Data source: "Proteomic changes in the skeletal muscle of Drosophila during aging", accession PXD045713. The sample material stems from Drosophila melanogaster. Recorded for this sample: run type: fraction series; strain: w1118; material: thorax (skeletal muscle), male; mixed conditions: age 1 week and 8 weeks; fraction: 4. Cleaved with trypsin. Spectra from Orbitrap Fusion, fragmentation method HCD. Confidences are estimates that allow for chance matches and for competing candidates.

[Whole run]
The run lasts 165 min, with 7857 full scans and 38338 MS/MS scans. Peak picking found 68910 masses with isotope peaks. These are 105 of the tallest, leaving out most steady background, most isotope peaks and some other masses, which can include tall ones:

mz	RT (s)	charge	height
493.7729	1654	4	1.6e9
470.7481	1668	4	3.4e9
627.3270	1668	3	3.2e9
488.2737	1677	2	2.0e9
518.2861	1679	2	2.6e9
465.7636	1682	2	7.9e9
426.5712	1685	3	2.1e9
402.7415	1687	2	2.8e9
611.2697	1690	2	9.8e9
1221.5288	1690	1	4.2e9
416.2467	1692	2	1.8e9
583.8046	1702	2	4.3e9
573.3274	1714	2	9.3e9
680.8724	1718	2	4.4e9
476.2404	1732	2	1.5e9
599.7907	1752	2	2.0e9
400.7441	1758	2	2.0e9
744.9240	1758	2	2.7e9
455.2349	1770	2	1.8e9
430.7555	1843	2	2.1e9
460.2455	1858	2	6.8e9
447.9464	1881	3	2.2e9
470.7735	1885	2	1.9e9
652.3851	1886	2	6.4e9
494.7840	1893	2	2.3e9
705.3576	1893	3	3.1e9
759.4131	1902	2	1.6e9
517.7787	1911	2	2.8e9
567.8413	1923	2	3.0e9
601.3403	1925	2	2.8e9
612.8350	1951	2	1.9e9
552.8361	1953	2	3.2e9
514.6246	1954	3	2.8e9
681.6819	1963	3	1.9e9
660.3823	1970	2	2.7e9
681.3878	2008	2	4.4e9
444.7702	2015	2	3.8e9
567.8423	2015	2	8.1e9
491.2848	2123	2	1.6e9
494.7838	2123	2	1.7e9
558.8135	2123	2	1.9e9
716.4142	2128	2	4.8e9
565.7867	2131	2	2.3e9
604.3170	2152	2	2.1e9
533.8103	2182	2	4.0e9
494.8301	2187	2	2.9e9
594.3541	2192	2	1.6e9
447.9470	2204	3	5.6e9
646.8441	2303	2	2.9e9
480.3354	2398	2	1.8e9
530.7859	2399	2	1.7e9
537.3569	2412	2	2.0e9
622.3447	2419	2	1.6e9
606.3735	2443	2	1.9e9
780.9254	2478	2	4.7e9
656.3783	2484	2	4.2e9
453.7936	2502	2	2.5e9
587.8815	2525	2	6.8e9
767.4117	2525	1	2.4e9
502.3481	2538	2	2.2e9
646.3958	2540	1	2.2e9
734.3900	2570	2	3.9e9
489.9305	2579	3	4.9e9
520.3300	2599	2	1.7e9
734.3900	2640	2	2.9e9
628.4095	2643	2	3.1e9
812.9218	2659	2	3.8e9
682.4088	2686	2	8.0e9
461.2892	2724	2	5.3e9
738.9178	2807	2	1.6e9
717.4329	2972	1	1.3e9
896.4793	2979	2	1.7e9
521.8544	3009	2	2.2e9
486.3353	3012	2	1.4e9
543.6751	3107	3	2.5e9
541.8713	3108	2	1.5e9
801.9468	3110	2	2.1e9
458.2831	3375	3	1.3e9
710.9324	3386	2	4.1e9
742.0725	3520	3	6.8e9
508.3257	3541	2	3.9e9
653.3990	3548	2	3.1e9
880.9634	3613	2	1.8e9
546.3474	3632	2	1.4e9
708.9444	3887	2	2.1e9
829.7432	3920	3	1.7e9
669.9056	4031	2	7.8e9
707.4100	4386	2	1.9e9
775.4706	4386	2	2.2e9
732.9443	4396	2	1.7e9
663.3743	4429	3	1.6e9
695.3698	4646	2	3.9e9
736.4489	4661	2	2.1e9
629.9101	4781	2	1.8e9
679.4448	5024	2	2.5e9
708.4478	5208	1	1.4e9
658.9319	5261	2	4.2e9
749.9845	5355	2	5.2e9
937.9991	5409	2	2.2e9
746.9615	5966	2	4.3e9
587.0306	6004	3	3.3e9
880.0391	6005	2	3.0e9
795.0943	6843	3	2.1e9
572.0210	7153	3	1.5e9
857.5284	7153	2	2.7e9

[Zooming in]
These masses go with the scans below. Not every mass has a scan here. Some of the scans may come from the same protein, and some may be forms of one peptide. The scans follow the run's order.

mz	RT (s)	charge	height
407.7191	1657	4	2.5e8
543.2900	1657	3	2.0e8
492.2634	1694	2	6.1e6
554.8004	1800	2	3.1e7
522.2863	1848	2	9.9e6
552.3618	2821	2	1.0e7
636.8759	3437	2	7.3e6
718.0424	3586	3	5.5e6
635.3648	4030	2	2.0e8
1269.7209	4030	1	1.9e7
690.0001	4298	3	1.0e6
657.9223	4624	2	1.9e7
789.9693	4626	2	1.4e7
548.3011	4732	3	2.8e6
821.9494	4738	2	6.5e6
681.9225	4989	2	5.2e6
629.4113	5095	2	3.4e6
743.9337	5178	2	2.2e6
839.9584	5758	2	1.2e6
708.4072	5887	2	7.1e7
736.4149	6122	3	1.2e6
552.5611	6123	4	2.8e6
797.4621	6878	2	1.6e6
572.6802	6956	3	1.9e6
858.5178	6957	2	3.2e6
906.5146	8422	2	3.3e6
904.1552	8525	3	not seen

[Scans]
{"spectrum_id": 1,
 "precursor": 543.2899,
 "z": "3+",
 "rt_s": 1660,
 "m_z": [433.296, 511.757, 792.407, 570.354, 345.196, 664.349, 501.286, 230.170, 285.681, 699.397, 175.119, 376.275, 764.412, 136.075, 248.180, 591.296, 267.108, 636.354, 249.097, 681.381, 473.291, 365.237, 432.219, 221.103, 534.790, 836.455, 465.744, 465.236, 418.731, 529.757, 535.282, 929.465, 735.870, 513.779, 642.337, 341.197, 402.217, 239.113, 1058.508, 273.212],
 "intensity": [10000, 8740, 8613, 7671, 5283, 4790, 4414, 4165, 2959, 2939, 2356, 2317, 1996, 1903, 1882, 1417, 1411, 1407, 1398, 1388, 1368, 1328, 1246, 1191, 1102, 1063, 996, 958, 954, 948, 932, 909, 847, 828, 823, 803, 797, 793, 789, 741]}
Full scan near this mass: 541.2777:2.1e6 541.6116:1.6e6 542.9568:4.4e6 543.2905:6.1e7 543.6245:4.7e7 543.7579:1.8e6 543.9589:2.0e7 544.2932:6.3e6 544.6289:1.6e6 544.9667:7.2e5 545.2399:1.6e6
What it could be:
1. [TMT6plex]-DGVYQHEHGK[TMT6plex]	0.99
Fragment assignments: 376.28 y1, 433.30 y2, 570.35 y3, 285.68 y3++, 699.40 y4, 836.46 y5, 418.73 y5++, 642.34 y9++, 345.20 b1, 402.22 b2, 501.29 b3, 664.35 b4, 792.41 b5, 929.47 b6, 465.24 b6++, 1058.51 b7, 529.76 b7++, 681.38 y4-H2O, 341.20 y4-H2O++, 473.29 a3, 636.35 a4, 764.41 a5, 239.11 internal-HE-CO, 249.10 internal-HE-H2O, 267.11 internal-HE, 136.08 immonium Y, 230.17 intact tag

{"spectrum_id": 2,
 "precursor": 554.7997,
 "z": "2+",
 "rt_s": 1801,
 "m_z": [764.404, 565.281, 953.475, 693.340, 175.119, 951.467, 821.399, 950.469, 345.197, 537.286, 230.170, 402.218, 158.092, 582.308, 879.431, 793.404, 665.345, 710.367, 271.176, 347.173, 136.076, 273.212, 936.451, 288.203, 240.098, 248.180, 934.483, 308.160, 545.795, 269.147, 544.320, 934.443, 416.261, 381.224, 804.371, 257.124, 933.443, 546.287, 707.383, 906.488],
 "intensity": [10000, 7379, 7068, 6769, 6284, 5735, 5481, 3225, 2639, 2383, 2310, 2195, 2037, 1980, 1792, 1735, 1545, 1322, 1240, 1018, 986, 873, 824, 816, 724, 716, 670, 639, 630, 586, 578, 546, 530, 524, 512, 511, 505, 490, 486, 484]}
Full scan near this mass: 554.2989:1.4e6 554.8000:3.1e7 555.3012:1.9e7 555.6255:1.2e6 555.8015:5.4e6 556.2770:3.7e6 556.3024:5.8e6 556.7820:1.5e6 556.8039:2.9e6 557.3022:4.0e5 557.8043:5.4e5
What it could be:
1. [TMT6plex]-DGYQQLR	0.99
Fragment assignments: 175.12 y1, 288.20 y2, 416.26 y3, 544.32 y4, 707.38 y5, 764.40 y6, 345.20 b1, 402.22 b2, 565.28 b3, 693.34 b4, 821.40 b5, 934.48 b6, 158.09 y1-NH3, 271.18 y2-NH3, 804.37 b5-NH3, 537.29 a3, 665.35 a4, 793.40 a5, 906.49 a6, 545.80 p-H2O++, 546.29 p-NH3++, 257.12 internal-QQ, 136.08 immonium Y, 230.17 intact tag

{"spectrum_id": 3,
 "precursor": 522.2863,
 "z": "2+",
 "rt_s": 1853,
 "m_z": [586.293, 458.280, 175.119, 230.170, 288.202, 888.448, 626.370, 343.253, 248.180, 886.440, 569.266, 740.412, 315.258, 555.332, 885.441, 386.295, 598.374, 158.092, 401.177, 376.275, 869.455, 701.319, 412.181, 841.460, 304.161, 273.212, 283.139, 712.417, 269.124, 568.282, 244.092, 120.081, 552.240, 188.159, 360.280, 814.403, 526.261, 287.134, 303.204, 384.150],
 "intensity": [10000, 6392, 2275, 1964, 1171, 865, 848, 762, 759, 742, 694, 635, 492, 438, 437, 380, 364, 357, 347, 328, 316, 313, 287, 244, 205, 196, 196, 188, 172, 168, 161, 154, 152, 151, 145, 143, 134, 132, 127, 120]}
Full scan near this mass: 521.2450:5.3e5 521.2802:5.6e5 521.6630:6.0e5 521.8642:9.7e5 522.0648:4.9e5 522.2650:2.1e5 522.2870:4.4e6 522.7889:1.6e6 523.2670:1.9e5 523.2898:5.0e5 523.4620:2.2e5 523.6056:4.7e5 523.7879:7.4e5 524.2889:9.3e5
What it could be:
1. [TMT6plex]-LDPANER	0.99
Fragment assignments: 175.12 y1, 304.16 y2, 586.29 y5, 701.32 y6, 343.25 b1, 458.28 b2, 555.33 b3, 626.37 b4, 740.41 b5, 869.46 b6, 158.09 y1-NH3, 287.13 y2-NH3, 401.18 y3-NH3, 568.28 y5-H2O, 569.27 y5-NH3, 315.26 a1, 598.37 a4, 712.42 a5, 841.46 a6, 244.09 internal-NE, 283.14 internal-PAN, 412.18 internal-PANE, 230.17 intact tag

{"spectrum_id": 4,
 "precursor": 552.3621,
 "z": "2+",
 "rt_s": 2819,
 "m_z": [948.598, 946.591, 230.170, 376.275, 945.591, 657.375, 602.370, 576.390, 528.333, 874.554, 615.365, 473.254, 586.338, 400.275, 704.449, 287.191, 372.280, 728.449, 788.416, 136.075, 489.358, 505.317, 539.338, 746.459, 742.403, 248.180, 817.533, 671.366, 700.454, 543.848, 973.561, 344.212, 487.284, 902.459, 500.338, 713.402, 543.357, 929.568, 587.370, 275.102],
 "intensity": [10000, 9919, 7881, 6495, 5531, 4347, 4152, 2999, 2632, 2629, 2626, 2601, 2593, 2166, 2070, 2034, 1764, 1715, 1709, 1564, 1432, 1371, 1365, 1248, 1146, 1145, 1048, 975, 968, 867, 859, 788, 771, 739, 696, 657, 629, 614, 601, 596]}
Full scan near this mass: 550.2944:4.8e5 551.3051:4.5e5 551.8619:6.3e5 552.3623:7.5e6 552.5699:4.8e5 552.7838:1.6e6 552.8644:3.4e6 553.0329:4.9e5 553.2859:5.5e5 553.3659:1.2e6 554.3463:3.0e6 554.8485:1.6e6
What it could be: no confident match

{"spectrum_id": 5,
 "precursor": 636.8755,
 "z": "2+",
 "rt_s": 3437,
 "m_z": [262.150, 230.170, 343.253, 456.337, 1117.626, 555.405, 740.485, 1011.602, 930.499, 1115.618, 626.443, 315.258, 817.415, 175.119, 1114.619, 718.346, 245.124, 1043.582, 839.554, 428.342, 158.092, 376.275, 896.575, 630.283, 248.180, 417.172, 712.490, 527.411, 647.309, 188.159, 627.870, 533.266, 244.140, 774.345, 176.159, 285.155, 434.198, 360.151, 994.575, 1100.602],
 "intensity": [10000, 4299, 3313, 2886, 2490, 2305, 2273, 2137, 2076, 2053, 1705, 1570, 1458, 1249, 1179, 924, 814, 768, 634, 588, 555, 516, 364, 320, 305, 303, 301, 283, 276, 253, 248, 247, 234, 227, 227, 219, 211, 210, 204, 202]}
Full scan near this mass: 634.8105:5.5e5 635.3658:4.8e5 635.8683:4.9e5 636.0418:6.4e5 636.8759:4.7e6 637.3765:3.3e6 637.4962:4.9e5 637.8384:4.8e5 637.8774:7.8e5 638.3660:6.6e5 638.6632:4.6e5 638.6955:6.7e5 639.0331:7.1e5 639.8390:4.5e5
What it could be:
1. [TMT6plex]-LIVANVGDSR	0.99
Fragment assignments: 175.12 y1, 262.15 y2, 434.20 y4, 533.27 y5, 647.31 y6, 718.35 y7, 817.42 y8, 930.50 y9, 343.25 b1, 456.34 b2, 555.41 b3, 626.44 b4, 740.49 b5, 839.55 b6, 896.58 b7, 1011.60 b8, 158.09 y1-NH3, 244.14 y2-H2O, 245.12 y2-NH3, 360.15 y3-NH3, 417.17 y4-NH3, 630.28 y6-NH3, 994.58 b8-NH3, 315.26 a1, 428.34 a2, 527.41 a3, 712.49 a5, 627.87 p-H2O++, 285.16 internal-VAN, 230.17 intact tag

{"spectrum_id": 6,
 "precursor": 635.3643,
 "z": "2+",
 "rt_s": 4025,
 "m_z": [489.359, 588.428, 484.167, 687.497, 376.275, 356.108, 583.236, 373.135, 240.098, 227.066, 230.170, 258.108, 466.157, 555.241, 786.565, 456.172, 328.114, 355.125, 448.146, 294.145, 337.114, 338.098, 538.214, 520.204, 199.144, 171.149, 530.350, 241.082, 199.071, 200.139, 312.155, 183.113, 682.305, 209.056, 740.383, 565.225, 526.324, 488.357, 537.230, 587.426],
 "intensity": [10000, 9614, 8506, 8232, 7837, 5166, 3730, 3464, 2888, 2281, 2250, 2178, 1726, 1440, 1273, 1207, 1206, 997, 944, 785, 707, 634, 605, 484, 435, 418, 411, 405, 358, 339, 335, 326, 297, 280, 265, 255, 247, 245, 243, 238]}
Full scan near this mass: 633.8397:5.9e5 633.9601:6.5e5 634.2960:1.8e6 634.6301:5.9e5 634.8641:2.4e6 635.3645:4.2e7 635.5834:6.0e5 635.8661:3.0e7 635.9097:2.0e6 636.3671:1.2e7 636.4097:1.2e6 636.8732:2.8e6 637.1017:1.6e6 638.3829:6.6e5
What it could be:
1. [TMT6plex]-FTFDGPK[TMT6plex]	0.85
Fragment assignments: 376.28 y1, 530.35 y3, 740.38 b4, 230.17 intact tag

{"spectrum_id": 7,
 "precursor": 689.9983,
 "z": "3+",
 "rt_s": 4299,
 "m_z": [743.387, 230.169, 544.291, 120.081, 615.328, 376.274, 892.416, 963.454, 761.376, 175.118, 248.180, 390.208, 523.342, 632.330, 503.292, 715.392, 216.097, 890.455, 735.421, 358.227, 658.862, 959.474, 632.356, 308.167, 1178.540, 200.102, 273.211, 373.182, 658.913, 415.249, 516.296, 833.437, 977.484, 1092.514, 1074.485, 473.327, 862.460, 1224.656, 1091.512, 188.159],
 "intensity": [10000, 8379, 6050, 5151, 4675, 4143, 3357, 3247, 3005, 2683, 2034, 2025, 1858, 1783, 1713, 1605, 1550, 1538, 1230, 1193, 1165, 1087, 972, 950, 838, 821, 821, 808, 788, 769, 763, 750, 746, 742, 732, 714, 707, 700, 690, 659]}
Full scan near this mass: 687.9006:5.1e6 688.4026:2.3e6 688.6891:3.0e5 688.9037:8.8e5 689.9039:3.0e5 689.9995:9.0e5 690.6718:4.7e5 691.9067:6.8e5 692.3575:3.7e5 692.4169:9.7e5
What it could be:
1. [TMT6plex]-QGEAQFSQAMEEISQR	0.90
Fragment assignments: 175.12 y1, 390.21 y3, 503.29 y4, 632.33 y5, 761.38 y6, 892.42 y7, 963.45 y8, 1091.51 y9, 1178.54 y10, 358.23 b1, 415.25 b2, 544.29 b3, 615.33 b4, 743.39 b5, 890.46 b6, 977.48 b7, 373.18 y3-NH3, 1074.49 y9-NH3, 959.47 b7-H2O, 516.30 a3, 715.39 a5, 862.46 a6, 200.10 internal-AQ, 216.10 internal-SQ, 120.08 immonium F, 230.17 intact tag, 1092.51 y9 isotope

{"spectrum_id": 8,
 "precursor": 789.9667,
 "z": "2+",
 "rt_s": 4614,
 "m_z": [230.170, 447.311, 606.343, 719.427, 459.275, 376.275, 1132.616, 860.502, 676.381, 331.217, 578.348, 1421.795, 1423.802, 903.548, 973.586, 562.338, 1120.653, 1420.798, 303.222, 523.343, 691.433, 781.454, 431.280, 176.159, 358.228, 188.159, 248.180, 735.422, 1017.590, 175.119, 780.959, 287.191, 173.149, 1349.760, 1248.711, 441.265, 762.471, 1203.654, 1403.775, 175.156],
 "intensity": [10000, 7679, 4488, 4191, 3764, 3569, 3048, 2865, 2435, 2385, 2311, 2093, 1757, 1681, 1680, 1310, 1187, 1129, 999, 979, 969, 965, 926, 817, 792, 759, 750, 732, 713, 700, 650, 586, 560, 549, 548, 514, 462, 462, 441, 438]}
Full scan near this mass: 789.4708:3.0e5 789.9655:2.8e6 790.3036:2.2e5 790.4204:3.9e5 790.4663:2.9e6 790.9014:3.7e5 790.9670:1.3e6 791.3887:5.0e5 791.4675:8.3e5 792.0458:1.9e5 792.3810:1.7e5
What it could be:
1. [TMT6plex]-TQFLALNDAK[TMT6plex]	0.99
Fragment assignments: 376.28 y1, 447.31 y2, 562.34 y3, 676.38 y4, 860.50 y6, 973.59 y7, 1120.65 y8, 1248.71 y9, 331.22 b1, 459.28 b2, 606.34 b3, 719.43 b4, 903.55 b6, 1017.59 b7, 1132.62 b8, 1203.65 b9, 441.27 b2-H2O, 303.22 a1, 431.28 a2, 578.35 a3, 691.43 a4, 780.96 p-H2O++, 781.45 p-NH3++, 230.17 intact tag

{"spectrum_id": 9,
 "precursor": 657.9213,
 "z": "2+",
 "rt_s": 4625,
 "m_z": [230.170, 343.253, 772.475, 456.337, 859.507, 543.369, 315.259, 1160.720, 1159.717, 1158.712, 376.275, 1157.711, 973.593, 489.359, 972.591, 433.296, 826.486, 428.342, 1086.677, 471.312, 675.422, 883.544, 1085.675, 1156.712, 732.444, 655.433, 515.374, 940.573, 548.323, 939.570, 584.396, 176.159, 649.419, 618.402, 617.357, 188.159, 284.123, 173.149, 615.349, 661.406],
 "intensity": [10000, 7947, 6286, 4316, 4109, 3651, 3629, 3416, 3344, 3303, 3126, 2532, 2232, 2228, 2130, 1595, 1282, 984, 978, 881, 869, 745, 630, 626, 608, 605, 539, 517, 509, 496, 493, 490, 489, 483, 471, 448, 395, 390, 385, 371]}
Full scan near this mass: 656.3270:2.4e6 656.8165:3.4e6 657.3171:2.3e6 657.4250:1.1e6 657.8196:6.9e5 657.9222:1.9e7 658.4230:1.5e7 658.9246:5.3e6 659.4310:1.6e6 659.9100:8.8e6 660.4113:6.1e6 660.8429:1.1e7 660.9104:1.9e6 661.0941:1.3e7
What it could be:
1. [TMT6plex]-LISPGELK[TMT6plex]	0.99
Fragment assignments: 376.28 y1, 489.36 y2, 618.40 y3, 675.42 y4, 772.48 y5, 859.51 y6, 972.59 y7, 343.25 b1, 456.34 b2, 543.37 b3, 826.49 b6, 939.57 b7, 315.26 a1, 428.34 a2, 515.37 a3, 284.12 internal-PGE, 230.17 intact tag, 940.57 b7 isotope, 973.59 y7 isotope
Likely interfering peptide: [TMT6plex]-IQLAIDGK[TMT6plex]/2 at m/z 658.42, with 433.30 y2, 471.31 b2, 548.32 y3, 584.40 b3, 655.43 b4, 661.41 y4, 732.44 y5, 883.54 b6

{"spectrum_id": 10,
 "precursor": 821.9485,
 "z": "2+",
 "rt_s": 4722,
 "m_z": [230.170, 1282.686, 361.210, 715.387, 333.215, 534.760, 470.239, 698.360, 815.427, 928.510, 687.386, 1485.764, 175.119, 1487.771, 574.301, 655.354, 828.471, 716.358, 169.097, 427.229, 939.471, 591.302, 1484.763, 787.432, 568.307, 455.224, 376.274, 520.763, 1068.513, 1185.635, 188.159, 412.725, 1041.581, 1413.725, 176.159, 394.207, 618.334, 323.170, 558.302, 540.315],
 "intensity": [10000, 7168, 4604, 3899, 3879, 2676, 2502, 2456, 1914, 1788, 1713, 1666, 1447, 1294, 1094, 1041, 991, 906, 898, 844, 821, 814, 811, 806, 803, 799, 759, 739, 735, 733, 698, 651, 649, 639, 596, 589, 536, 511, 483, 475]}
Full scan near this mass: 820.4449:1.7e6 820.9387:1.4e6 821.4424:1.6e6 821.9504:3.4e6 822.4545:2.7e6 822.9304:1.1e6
What it could be:
1. [TMT6plex]-MPGSGGVLPPGAAFR	0.99
Fragment assignments: 175.12 y1, 618.33 y6, 715.39 y7, 828.47 y8, 1041.58 y11, 1185.64 y13, 1282.69 y14, 361.21 b1, 716.36 b6, 815.43 b7, 928.51 b8, 333.22 a1, 787.43 a7, 323.17 internal-PPGA, 394.21 internal-PPGAA, 455.22 internal-PGSGGV, 230.17 intact tag

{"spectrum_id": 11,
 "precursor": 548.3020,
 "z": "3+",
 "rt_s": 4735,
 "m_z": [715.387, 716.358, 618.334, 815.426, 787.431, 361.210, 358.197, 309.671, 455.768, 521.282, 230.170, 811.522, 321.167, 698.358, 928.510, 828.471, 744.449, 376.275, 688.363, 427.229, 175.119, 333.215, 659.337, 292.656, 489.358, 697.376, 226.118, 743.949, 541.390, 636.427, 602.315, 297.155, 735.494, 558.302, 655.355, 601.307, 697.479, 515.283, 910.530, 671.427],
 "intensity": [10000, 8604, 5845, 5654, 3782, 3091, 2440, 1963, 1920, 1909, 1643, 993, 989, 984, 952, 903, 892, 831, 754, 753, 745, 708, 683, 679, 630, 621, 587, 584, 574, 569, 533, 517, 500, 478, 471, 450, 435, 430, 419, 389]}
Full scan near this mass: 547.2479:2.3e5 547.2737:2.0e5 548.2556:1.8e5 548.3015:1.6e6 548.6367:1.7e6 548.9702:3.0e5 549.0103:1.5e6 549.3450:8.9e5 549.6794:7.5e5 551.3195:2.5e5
The same neutral mass as scan 10, at another charge and at about the same time. The peaks in common include scan 10's b1, b6, b7, b8, y1, y6, y7 and y8.
What it could be:
1. [TMT6plex]-MPGSGGVLPPGAAFR	0.99
Fragment assignments: 175.12 y1, 521.28 y5, 618.33 y6, 309.67 y6++, 715.39 y7, 358.20 y7++, 828.47 y8, 361.21 b1, 515.28 b3, 602.32 b4, 659.34 b5, 716.36 b6, 815.43 b7, 928.51 b8, 601.31 y6-NH3, 333.22 a1, 688.36 a6, 787.43 a7, 226.12 internal-PGA, 297.16 internal-PGAA, 230.17 intact tag

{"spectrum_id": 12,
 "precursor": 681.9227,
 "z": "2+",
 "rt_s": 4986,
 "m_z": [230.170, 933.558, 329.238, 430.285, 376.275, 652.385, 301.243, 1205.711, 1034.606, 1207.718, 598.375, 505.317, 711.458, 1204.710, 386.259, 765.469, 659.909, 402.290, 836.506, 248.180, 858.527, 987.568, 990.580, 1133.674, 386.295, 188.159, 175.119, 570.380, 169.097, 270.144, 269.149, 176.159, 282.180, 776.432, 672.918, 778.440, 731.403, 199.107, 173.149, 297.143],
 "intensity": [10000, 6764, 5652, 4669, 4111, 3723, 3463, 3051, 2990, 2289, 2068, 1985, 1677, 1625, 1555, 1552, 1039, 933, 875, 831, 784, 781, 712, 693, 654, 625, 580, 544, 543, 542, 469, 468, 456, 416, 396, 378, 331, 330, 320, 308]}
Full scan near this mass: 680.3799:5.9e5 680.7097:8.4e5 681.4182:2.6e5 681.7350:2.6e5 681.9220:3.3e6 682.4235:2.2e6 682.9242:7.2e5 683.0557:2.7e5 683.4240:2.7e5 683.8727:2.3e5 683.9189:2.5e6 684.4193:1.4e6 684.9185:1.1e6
What it could be:
1. [TMT6plex]-VTPAIFEK[TMT6plex]	0.99
Fragment assignments: 376.28 y1, 505.32 y2, 652.39 y3, 765.47 y4, 836.51 y5, 933.56 y6, 1034.61 y7, 329.24 b1, 430.29 b2, 598.38 b4, 711.46 b5, 858.53 b6, 987.57 b7, 301.24 a1, 402.29 a2, 570.38 a4, 672.92 p-H2O++, 169.10 internal-PA, 199.11 internal-TP, 270.14 internal-TPA, 282.18 internal-PAI, 230.17 intact tag

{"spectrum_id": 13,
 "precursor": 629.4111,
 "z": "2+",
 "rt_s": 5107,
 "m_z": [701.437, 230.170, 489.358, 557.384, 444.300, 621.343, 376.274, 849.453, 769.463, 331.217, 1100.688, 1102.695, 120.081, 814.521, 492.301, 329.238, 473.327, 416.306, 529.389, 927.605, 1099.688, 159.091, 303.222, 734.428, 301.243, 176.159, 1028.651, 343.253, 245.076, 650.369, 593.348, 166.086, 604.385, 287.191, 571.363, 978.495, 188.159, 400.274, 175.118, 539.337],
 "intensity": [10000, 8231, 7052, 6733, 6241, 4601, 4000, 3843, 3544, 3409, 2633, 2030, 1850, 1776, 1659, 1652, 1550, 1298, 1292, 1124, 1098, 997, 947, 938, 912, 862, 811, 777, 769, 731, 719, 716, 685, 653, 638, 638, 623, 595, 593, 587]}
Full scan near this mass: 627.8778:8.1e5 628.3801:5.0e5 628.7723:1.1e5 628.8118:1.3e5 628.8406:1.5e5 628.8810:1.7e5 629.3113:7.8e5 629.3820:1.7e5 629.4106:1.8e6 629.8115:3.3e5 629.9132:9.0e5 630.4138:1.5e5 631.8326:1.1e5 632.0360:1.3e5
What it could be:
1. [TMT6plex]-TLLPDIK[TMT6plex]	0.95
Fragment assignments: 376.27 y1, 489.36 y2, 604.39 y3, 701.44 y4, 814.52 y5, 927.61 y6, 331.22 b1, 444.30 b2, 557.38 b3, 769.46 b5, 303.22 a1, 416.31 a2, 529.39 a3, 230.17 intact tag

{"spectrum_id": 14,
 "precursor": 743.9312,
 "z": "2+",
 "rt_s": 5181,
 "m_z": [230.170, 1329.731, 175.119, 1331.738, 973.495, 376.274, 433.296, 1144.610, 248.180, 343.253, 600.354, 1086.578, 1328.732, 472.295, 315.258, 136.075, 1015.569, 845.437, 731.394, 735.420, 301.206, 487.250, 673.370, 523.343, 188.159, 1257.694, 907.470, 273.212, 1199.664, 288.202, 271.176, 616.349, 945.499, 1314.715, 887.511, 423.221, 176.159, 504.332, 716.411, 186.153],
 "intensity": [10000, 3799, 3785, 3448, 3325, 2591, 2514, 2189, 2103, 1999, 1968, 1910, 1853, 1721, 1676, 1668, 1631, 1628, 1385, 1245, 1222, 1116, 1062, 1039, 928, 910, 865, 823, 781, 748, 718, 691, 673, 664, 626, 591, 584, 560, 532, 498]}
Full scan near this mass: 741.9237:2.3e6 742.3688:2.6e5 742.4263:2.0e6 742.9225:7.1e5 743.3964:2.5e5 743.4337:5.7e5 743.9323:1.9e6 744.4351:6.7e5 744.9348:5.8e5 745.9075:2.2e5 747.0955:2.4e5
What it could be:
1. [TMT6plex]-LEQMNQLIIR	0.99
Fragment assignments: 175.12 y1, 288.20 y2, 887.51 y7, 1015.57 y8, 1144.61 y9, 343.25 b1, 472.30 b2, 600.35 b3, 731.39 b4, 845.44 b5, 973.50 b6, 1086.58 b7, 1199.66 b8, 271.18 y2-NH3, 315.26 a1, 945.50 a6, 735.42 p-NH3++, 230.17 intact tag

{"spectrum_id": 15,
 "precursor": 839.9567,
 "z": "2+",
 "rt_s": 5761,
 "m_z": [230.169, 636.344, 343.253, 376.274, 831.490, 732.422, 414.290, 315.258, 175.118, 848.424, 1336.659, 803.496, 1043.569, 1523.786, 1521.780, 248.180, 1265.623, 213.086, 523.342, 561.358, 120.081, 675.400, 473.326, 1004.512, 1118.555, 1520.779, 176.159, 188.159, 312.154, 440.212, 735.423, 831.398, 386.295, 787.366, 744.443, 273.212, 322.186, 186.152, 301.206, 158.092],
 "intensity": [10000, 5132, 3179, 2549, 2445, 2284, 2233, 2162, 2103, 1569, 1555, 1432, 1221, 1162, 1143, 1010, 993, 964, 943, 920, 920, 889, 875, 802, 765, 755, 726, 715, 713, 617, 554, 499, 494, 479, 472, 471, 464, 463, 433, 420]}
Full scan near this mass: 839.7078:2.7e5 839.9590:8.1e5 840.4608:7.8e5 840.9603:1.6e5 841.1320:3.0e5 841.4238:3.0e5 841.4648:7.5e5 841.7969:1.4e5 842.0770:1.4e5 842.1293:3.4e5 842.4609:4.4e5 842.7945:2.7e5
What it could be:
1. [TMT6plex]-LAFNGVPDVQSFR	0.99
Fragment assignments: 175.12 y1, 322.19 y2, 636.34 y5, 848.42 y7, 1004.51 y9, 1118.56 y10, 1265.62 y11, 1336.66 y12, 343.25 b1, 414.29 b2, 561.36 b3, 675.40 b4, 732.42 b5, 831.49 b6, 1043.57 b8, 158.09 y1-NH3, 831.40 y7-NH3, 315.26 a1, 386.30 a2, 803.50 a6, 213.09 internal-PD, 312.15 internal-VPD, 440.21 internal-PDVQ, 120.08 immonium F, 230.17 intact tag

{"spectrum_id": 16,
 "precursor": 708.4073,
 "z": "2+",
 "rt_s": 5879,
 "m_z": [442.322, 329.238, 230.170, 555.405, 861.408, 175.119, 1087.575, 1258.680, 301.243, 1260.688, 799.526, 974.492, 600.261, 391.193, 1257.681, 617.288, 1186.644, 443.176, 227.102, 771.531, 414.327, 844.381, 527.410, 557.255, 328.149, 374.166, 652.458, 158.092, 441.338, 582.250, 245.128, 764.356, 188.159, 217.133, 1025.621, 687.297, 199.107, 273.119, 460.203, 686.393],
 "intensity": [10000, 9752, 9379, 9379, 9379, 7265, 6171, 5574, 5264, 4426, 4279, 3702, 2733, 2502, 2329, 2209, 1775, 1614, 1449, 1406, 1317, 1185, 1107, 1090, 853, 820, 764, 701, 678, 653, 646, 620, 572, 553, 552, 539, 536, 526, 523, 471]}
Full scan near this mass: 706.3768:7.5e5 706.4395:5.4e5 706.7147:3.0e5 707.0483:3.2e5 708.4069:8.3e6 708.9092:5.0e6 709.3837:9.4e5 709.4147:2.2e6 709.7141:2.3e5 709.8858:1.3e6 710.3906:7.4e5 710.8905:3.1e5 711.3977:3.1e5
What it could be:
1. [TMT6plex]-VILPFPETDR	0.99
Fragment assignments: 175.12 y1, 391.19 y3, 617.29 y5, 764.36 y6, 861.41 y7, 974.49 y8, 1087.58 y9, 329.24 b1, 442.32 b2, 555.41 b3, 652.46 b4, 799.53 b5, 1025.62 b7, 158.09 y1-NH3, 273.12 y2-NH3, 374.17 y3-NH3, 600.26 y5-NH3, 844.38 y7-NH3, 301.24 a1, 414.33 a2, 527.41 a3, 771.53 a5, 199.11 internal-PE-CO, 217.13 internal-PF-CO, 227.10 internal-PE, 245.13 internal-PF, 328.15 internal-PET, 443.18 internal-PETD, 687.30 internal-PFPETD, 230.17 intact tag

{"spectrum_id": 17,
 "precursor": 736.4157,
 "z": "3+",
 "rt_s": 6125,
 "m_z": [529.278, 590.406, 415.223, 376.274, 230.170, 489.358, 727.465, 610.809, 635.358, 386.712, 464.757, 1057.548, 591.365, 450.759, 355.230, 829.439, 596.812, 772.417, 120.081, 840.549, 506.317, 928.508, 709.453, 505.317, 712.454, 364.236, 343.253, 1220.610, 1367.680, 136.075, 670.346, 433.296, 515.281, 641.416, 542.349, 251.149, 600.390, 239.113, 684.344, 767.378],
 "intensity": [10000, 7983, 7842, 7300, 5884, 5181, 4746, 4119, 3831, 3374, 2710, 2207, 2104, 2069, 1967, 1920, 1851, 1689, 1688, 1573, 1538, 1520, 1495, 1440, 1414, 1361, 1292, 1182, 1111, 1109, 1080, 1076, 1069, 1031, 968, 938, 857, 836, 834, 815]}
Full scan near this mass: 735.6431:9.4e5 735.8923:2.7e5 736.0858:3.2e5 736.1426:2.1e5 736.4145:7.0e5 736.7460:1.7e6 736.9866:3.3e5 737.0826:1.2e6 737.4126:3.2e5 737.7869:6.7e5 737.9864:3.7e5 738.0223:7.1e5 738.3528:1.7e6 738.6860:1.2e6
What it could be:
1. [TMT6plex]-LYEHGVEYFLHTIK[TMT6plex]	0.99
Fragment assignments: 376.27 y1, 489.36 y2, 590.41 y3, 727.47 y4, 364.24 y4++, 840.55 y5, 343.25 b1, 506.32 b2, 635.36 b3, 772.42 b4, 386.71 b4++, 829.44 b5, 415.22 b5++, 928.51 b6, 464.76 b6++, 1057.55 b7, 529.28 b7++, 1220.61 b8, 610.81 b8++, 1367.68 b9, 684.34 b9++, 709.45 y4-H2O, 355.23 y4-H2O++, 239.11 internal-HT, 251.15 internal-LH, 120.08 immonium F, 136.08 immonium Y, 230.17 intact tag

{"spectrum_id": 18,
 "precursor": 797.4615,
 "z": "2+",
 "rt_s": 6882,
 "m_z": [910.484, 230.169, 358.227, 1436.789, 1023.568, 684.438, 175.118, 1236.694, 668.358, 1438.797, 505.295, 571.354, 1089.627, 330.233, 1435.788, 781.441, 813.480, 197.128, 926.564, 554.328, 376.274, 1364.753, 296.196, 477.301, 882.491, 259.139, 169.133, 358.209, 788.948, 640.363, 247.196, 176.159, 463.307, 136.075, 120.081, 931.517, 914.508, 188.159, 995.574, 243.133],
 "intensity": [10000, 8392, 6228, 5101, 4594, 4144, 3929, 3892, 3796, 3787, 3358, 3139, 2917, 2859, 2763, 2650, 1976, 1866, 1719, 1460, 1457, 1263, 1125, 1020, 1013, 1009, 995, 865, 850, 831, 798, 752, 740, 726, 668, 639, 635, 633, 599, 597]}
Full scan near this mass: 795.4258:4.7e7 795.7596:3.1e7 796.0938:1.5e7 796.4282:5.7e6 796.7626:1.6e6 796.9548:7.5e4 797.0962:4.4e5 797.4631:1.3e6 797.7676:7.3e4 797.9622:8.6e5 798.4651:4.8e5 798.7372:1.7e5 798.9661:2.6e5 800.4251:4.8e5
What it could be:
1. [TMT6plex]-QFYLEIPVVTR	0.99
Fragment assignments: 175.12 y1, 571.35 y5, 684.44 y6, 813.48 y7, 926.56 y8, 1089.63 y9, 1236.69 y10, 358.23 b1, 505.30 b2, 668.36 b3, 781.44 b4, 910.48 b5, 1023.57 b6, 259.14 y2-NH3, 358.21 y3-NH3, 554.33 y5-NH3, 330.23 a1, 477.30 a2, 640.36 a3, 882.49 a5, 995.57 a6, 788.95 p-NH3++, 169.13 internal-PV-CO, 197.13 internal-PV, 243.13 internal-LE, 296.20 internal-PVV, 120.08 immonium F, 136.08 immonium Y, 230.17 intact tag

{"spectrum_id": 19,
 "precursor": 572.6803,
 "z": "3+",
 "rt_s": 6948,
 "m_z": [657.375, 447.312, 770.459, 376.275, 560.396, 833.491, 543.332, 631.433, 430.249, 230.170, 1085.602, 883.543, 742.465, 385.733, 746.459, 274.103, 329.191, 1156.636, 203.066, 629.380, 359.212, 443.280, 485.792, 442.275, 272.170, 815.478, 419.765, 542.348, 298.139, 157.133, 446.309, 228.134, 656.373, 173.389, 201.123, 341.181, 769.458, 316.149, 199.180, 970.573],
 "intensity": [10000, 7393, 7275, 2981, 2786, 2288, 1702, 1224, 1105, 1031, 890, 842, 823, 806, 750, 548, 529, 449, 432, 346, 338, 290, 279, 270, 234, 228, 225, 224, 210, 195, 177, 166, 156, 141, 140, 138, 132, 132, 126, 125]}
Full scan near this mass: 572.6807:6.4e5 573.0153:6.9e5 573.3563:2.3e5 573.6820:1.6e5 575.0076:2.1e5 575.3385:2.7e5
What it could be:
1. [TMT6plex]-EALNLISDAIAK[TMT6plex]	0.99
Fragment assignments: 376.28 y1, 447.31 y2, 560.40 y3, 631.43 y4, 746.46 y5, 833.49 y6, 359.21 b1, 430.25 b2, 543.33 b3, 657.38 b4, 770.46 b5, 883.54 b6, 970.57 b7, 1085.60 b8, 1156.64 b9, 815.48 y6-H2O, 629.38 a4, 742.47 a5, 201.12 internal-IS, 203.07 internal-SD, 228.13 internal-LN, 274.10 internal-SDA, 298.14 internal-ISD-H2O, 316.15 internal-ISD, 230.17 intact tag

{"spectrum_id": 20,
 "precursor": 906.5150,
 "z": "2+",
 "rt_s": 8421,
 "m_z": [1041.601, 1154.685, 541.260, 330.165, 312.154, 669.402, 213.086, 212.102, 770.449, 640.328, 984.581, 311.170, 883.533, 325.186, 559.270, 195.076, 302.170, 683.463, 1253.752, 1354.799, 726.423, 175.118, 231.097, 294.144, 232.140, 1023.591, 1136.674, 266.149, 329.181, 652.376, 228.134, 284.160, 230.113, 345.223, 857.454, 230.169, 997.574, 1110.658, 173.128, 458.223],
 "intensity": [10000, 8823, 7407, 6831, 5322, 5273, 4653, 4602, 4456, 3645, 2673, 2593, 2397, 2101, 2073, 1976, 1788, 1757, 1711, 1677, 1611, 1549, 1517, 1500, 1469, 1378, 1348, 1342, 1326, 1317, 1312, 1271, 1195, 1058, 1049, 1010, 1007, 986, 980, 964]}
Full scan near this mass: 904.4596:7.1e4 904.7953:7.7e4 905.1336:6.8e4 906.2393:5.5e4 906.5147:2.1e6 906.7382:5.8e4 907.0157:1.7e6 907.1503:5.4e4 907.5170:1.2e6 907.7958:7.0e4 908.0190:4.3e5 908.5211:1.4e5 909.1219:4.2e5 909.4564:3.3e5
What it could be:
1. [Acetyl]-STVQTVLGTITPNLLGR	0.99
Fragment assignments: 175.12 y1, 232.14 y2, 345.22 y3, 669.40 y6, 770.45 y7, 883.53 y8, 984.58 y9, 1041.60 y10, 1154.69 y11, 1253.75 y12, 1354.80 y13, 231.10 b2, 330.17 b3, 458.22 b4, 559.27 b5, 652.38 y6-NH3, 1023.59 y10-H2O, 1136.67 y11-H2O, 213.09 b2-H2O, 312.15 b3-H2O, 541.26 b5-H2O, 640.33 b6-H2O, 302.17 a3, 212.10 internal-PN, 228.13 internal-VQ, 230.11 internal-QT, 311.17 internal-TVQ-H2O, 325.19 internal-PNL, 329.18 internal-TVQ

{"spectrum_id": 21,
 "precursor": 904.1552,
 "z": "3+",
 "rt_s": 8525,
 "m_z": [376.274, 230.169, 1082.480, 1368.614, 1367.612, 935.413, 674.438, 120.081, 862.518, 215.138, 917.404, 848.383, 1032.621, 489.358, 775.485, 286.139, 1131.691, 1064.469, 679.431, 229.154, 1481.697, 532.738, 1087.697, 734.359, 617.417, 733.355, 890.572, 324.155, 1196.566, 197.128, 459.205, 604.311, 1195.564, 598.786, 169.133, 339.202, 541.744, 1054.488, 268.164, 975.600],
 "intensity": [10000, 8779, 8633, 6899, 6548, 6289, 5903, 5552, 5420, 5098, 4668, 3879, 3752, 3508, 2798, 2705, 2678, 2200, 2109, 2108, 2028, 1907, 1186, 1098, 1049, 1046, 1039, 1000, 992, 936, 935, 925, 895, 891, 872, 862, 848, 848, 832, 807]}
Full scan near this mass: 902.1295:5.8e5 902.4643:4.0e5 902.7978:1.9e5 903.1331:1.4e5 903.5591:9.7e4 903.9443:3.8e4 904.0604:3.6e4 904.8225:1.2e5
What it could be:
1. [TMT6plex]-SGETEDSFIGDLVVGLSTGQIK[TMT6plex]	0.99
Fragment assignments: 376.27 y1, 489.36 y2, 617.42 y3, 674.44 y4, 775.49 y5, 862.52 y6, 975.60 y7, 1032.62 y8, 1131.69 y9, 604.31 b4, 733.36 b5, 848.38 b6, 935.41 b7, 1082.48 b8, 1195.56 b9, 1367.61 b11, 917.40 b7-H2O, 1064.47 b8-H2O, 1054.49 a8, 286.14 internal-IGD, 120.08 immonium F, 230.17 intact tag, 1196.57 b9 isotope, 1368.61 b11 isotope

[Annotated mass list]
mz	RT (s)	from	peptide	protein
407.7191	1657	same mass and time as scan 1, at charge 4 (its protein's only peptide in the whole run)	[TMT6plex]-DGVYQHEHGK[TMT6plex]	CtsB (rests on one peptide)
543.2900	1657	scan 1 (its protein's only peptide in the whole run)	[TMT6plex]-DGVYQHEHGK[TMT6plex]	CtsB (rests on one peptide)
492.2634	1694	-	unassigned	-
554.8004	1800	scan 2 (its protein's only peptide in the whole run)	[TMT6plex]-DGYQQLR	RE51716p (A8WHL5) (rests on one peptide)
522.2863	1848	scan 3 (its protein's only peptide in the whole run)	[TMT6plex]-LDPANER	LRP1 (rests on one peptide)
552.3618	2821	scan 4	unassigned	-
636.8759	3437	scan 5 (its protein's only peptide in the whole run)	[TMT6plex]-LIVANVGDSR	Uncharacterized protein, isoform A (Q9XZ28) (rests on one peptide)
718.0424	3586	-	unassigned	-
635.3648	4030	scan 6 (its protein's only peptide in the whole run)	[TMT6plex]-FTFDGPK[TMT6plex]	IP09589p (Q9VGV0) (rests on one peptide)
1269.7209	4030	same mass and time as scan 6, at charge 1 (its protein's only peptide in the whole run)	[TMT6plex]-FTFDGPK[TMT6plex]	IP09589p (Q9VGV0) (rests on one peptide)
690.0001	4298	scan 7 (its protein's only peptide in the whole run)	[TMT6plex]-QGEAQFSQAMEEISQR	RE63495p (C7LA68) (rests on one peptide)
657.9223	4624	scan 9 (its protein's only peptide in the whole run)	[TMT6plex]-LISPGELK[TMT6plex]	MFS14 (rests on one peptide)
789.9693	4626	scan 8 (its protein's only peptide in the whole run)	[TMT6plex]-TQFLALNDAK[TMT6plex]	inaE (rests on one peptide)
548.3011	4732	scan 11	[TMT6plex]-MPGSGGVLPPGAAFR	Sccpdh2
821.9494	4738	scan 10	[TMT6plex]-MPGSGGVLPPGAAFR	Sccpdh2
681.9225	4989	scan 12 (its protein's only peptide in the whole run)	[TMT6plex]-VTPAIFEK[TMT6plex]	CG32590 (rests on one peptide)
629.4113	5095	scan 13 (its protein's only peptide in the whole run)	[TMT6plex]-TLLPDIK[TMT6plex]	ABCG1 (rests on one peptide)
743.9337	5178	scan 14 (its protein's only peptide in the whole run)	[TMT6plex]-LEQMNQLIIR	Nep3 (rests on one peptide)
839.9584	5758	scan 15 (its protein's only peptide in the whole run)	[TMT6plex]-LAFNGVPDVQSFR	GAPsec (rests on one peptide)
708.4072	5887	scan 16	[TMT6plex]-VILPFPETDR	Sccpdh2
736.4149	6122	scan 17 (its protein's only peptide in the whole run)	[TMT6plex]-LYEHGVEYFLHTIK[TMT6plex]	Vps4 (rests on one peptide)
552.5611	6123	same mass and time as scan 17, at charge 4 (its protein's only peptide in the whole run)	[TMT6plex]-LYEHGVEYFLHTIK[TMT6plex]	Vps4 (rests on one peptide)
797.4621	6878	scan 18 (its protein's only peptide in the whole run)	[TMT6plex]-QFYLEIPVVTR	Der-2 (rests on one peptide)
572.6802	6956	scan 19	[TMT6plex]-EALNLISDAIAK[TMT6plex]	Eno
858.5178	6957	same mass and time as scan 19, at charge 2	[TMT6plex]-EALNLISDAIAK[TMT6plex]	Eno
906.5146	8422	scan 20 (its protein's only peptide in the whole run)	[Acetyl]-STVQTVLGTITPNLLGR	CG18473 (rests on one peptide)
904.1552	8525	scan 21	[TMT6plex]-SGETEDSFIGDLVVGLSTGQIK[TMT6plex]	Eno

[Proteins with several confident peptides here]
- Scans 10, 11 and 16: 2 peptides of RH49330p (Sccpdh2, Q9VG81). These scans cover residues 240-249 and 394-408 of its 431 residues.
- Scans 19 and 21: 2 peptides of Enolase (Eno, P15007). These scans cover residues 289-300 and 441-462 of its 500 residues.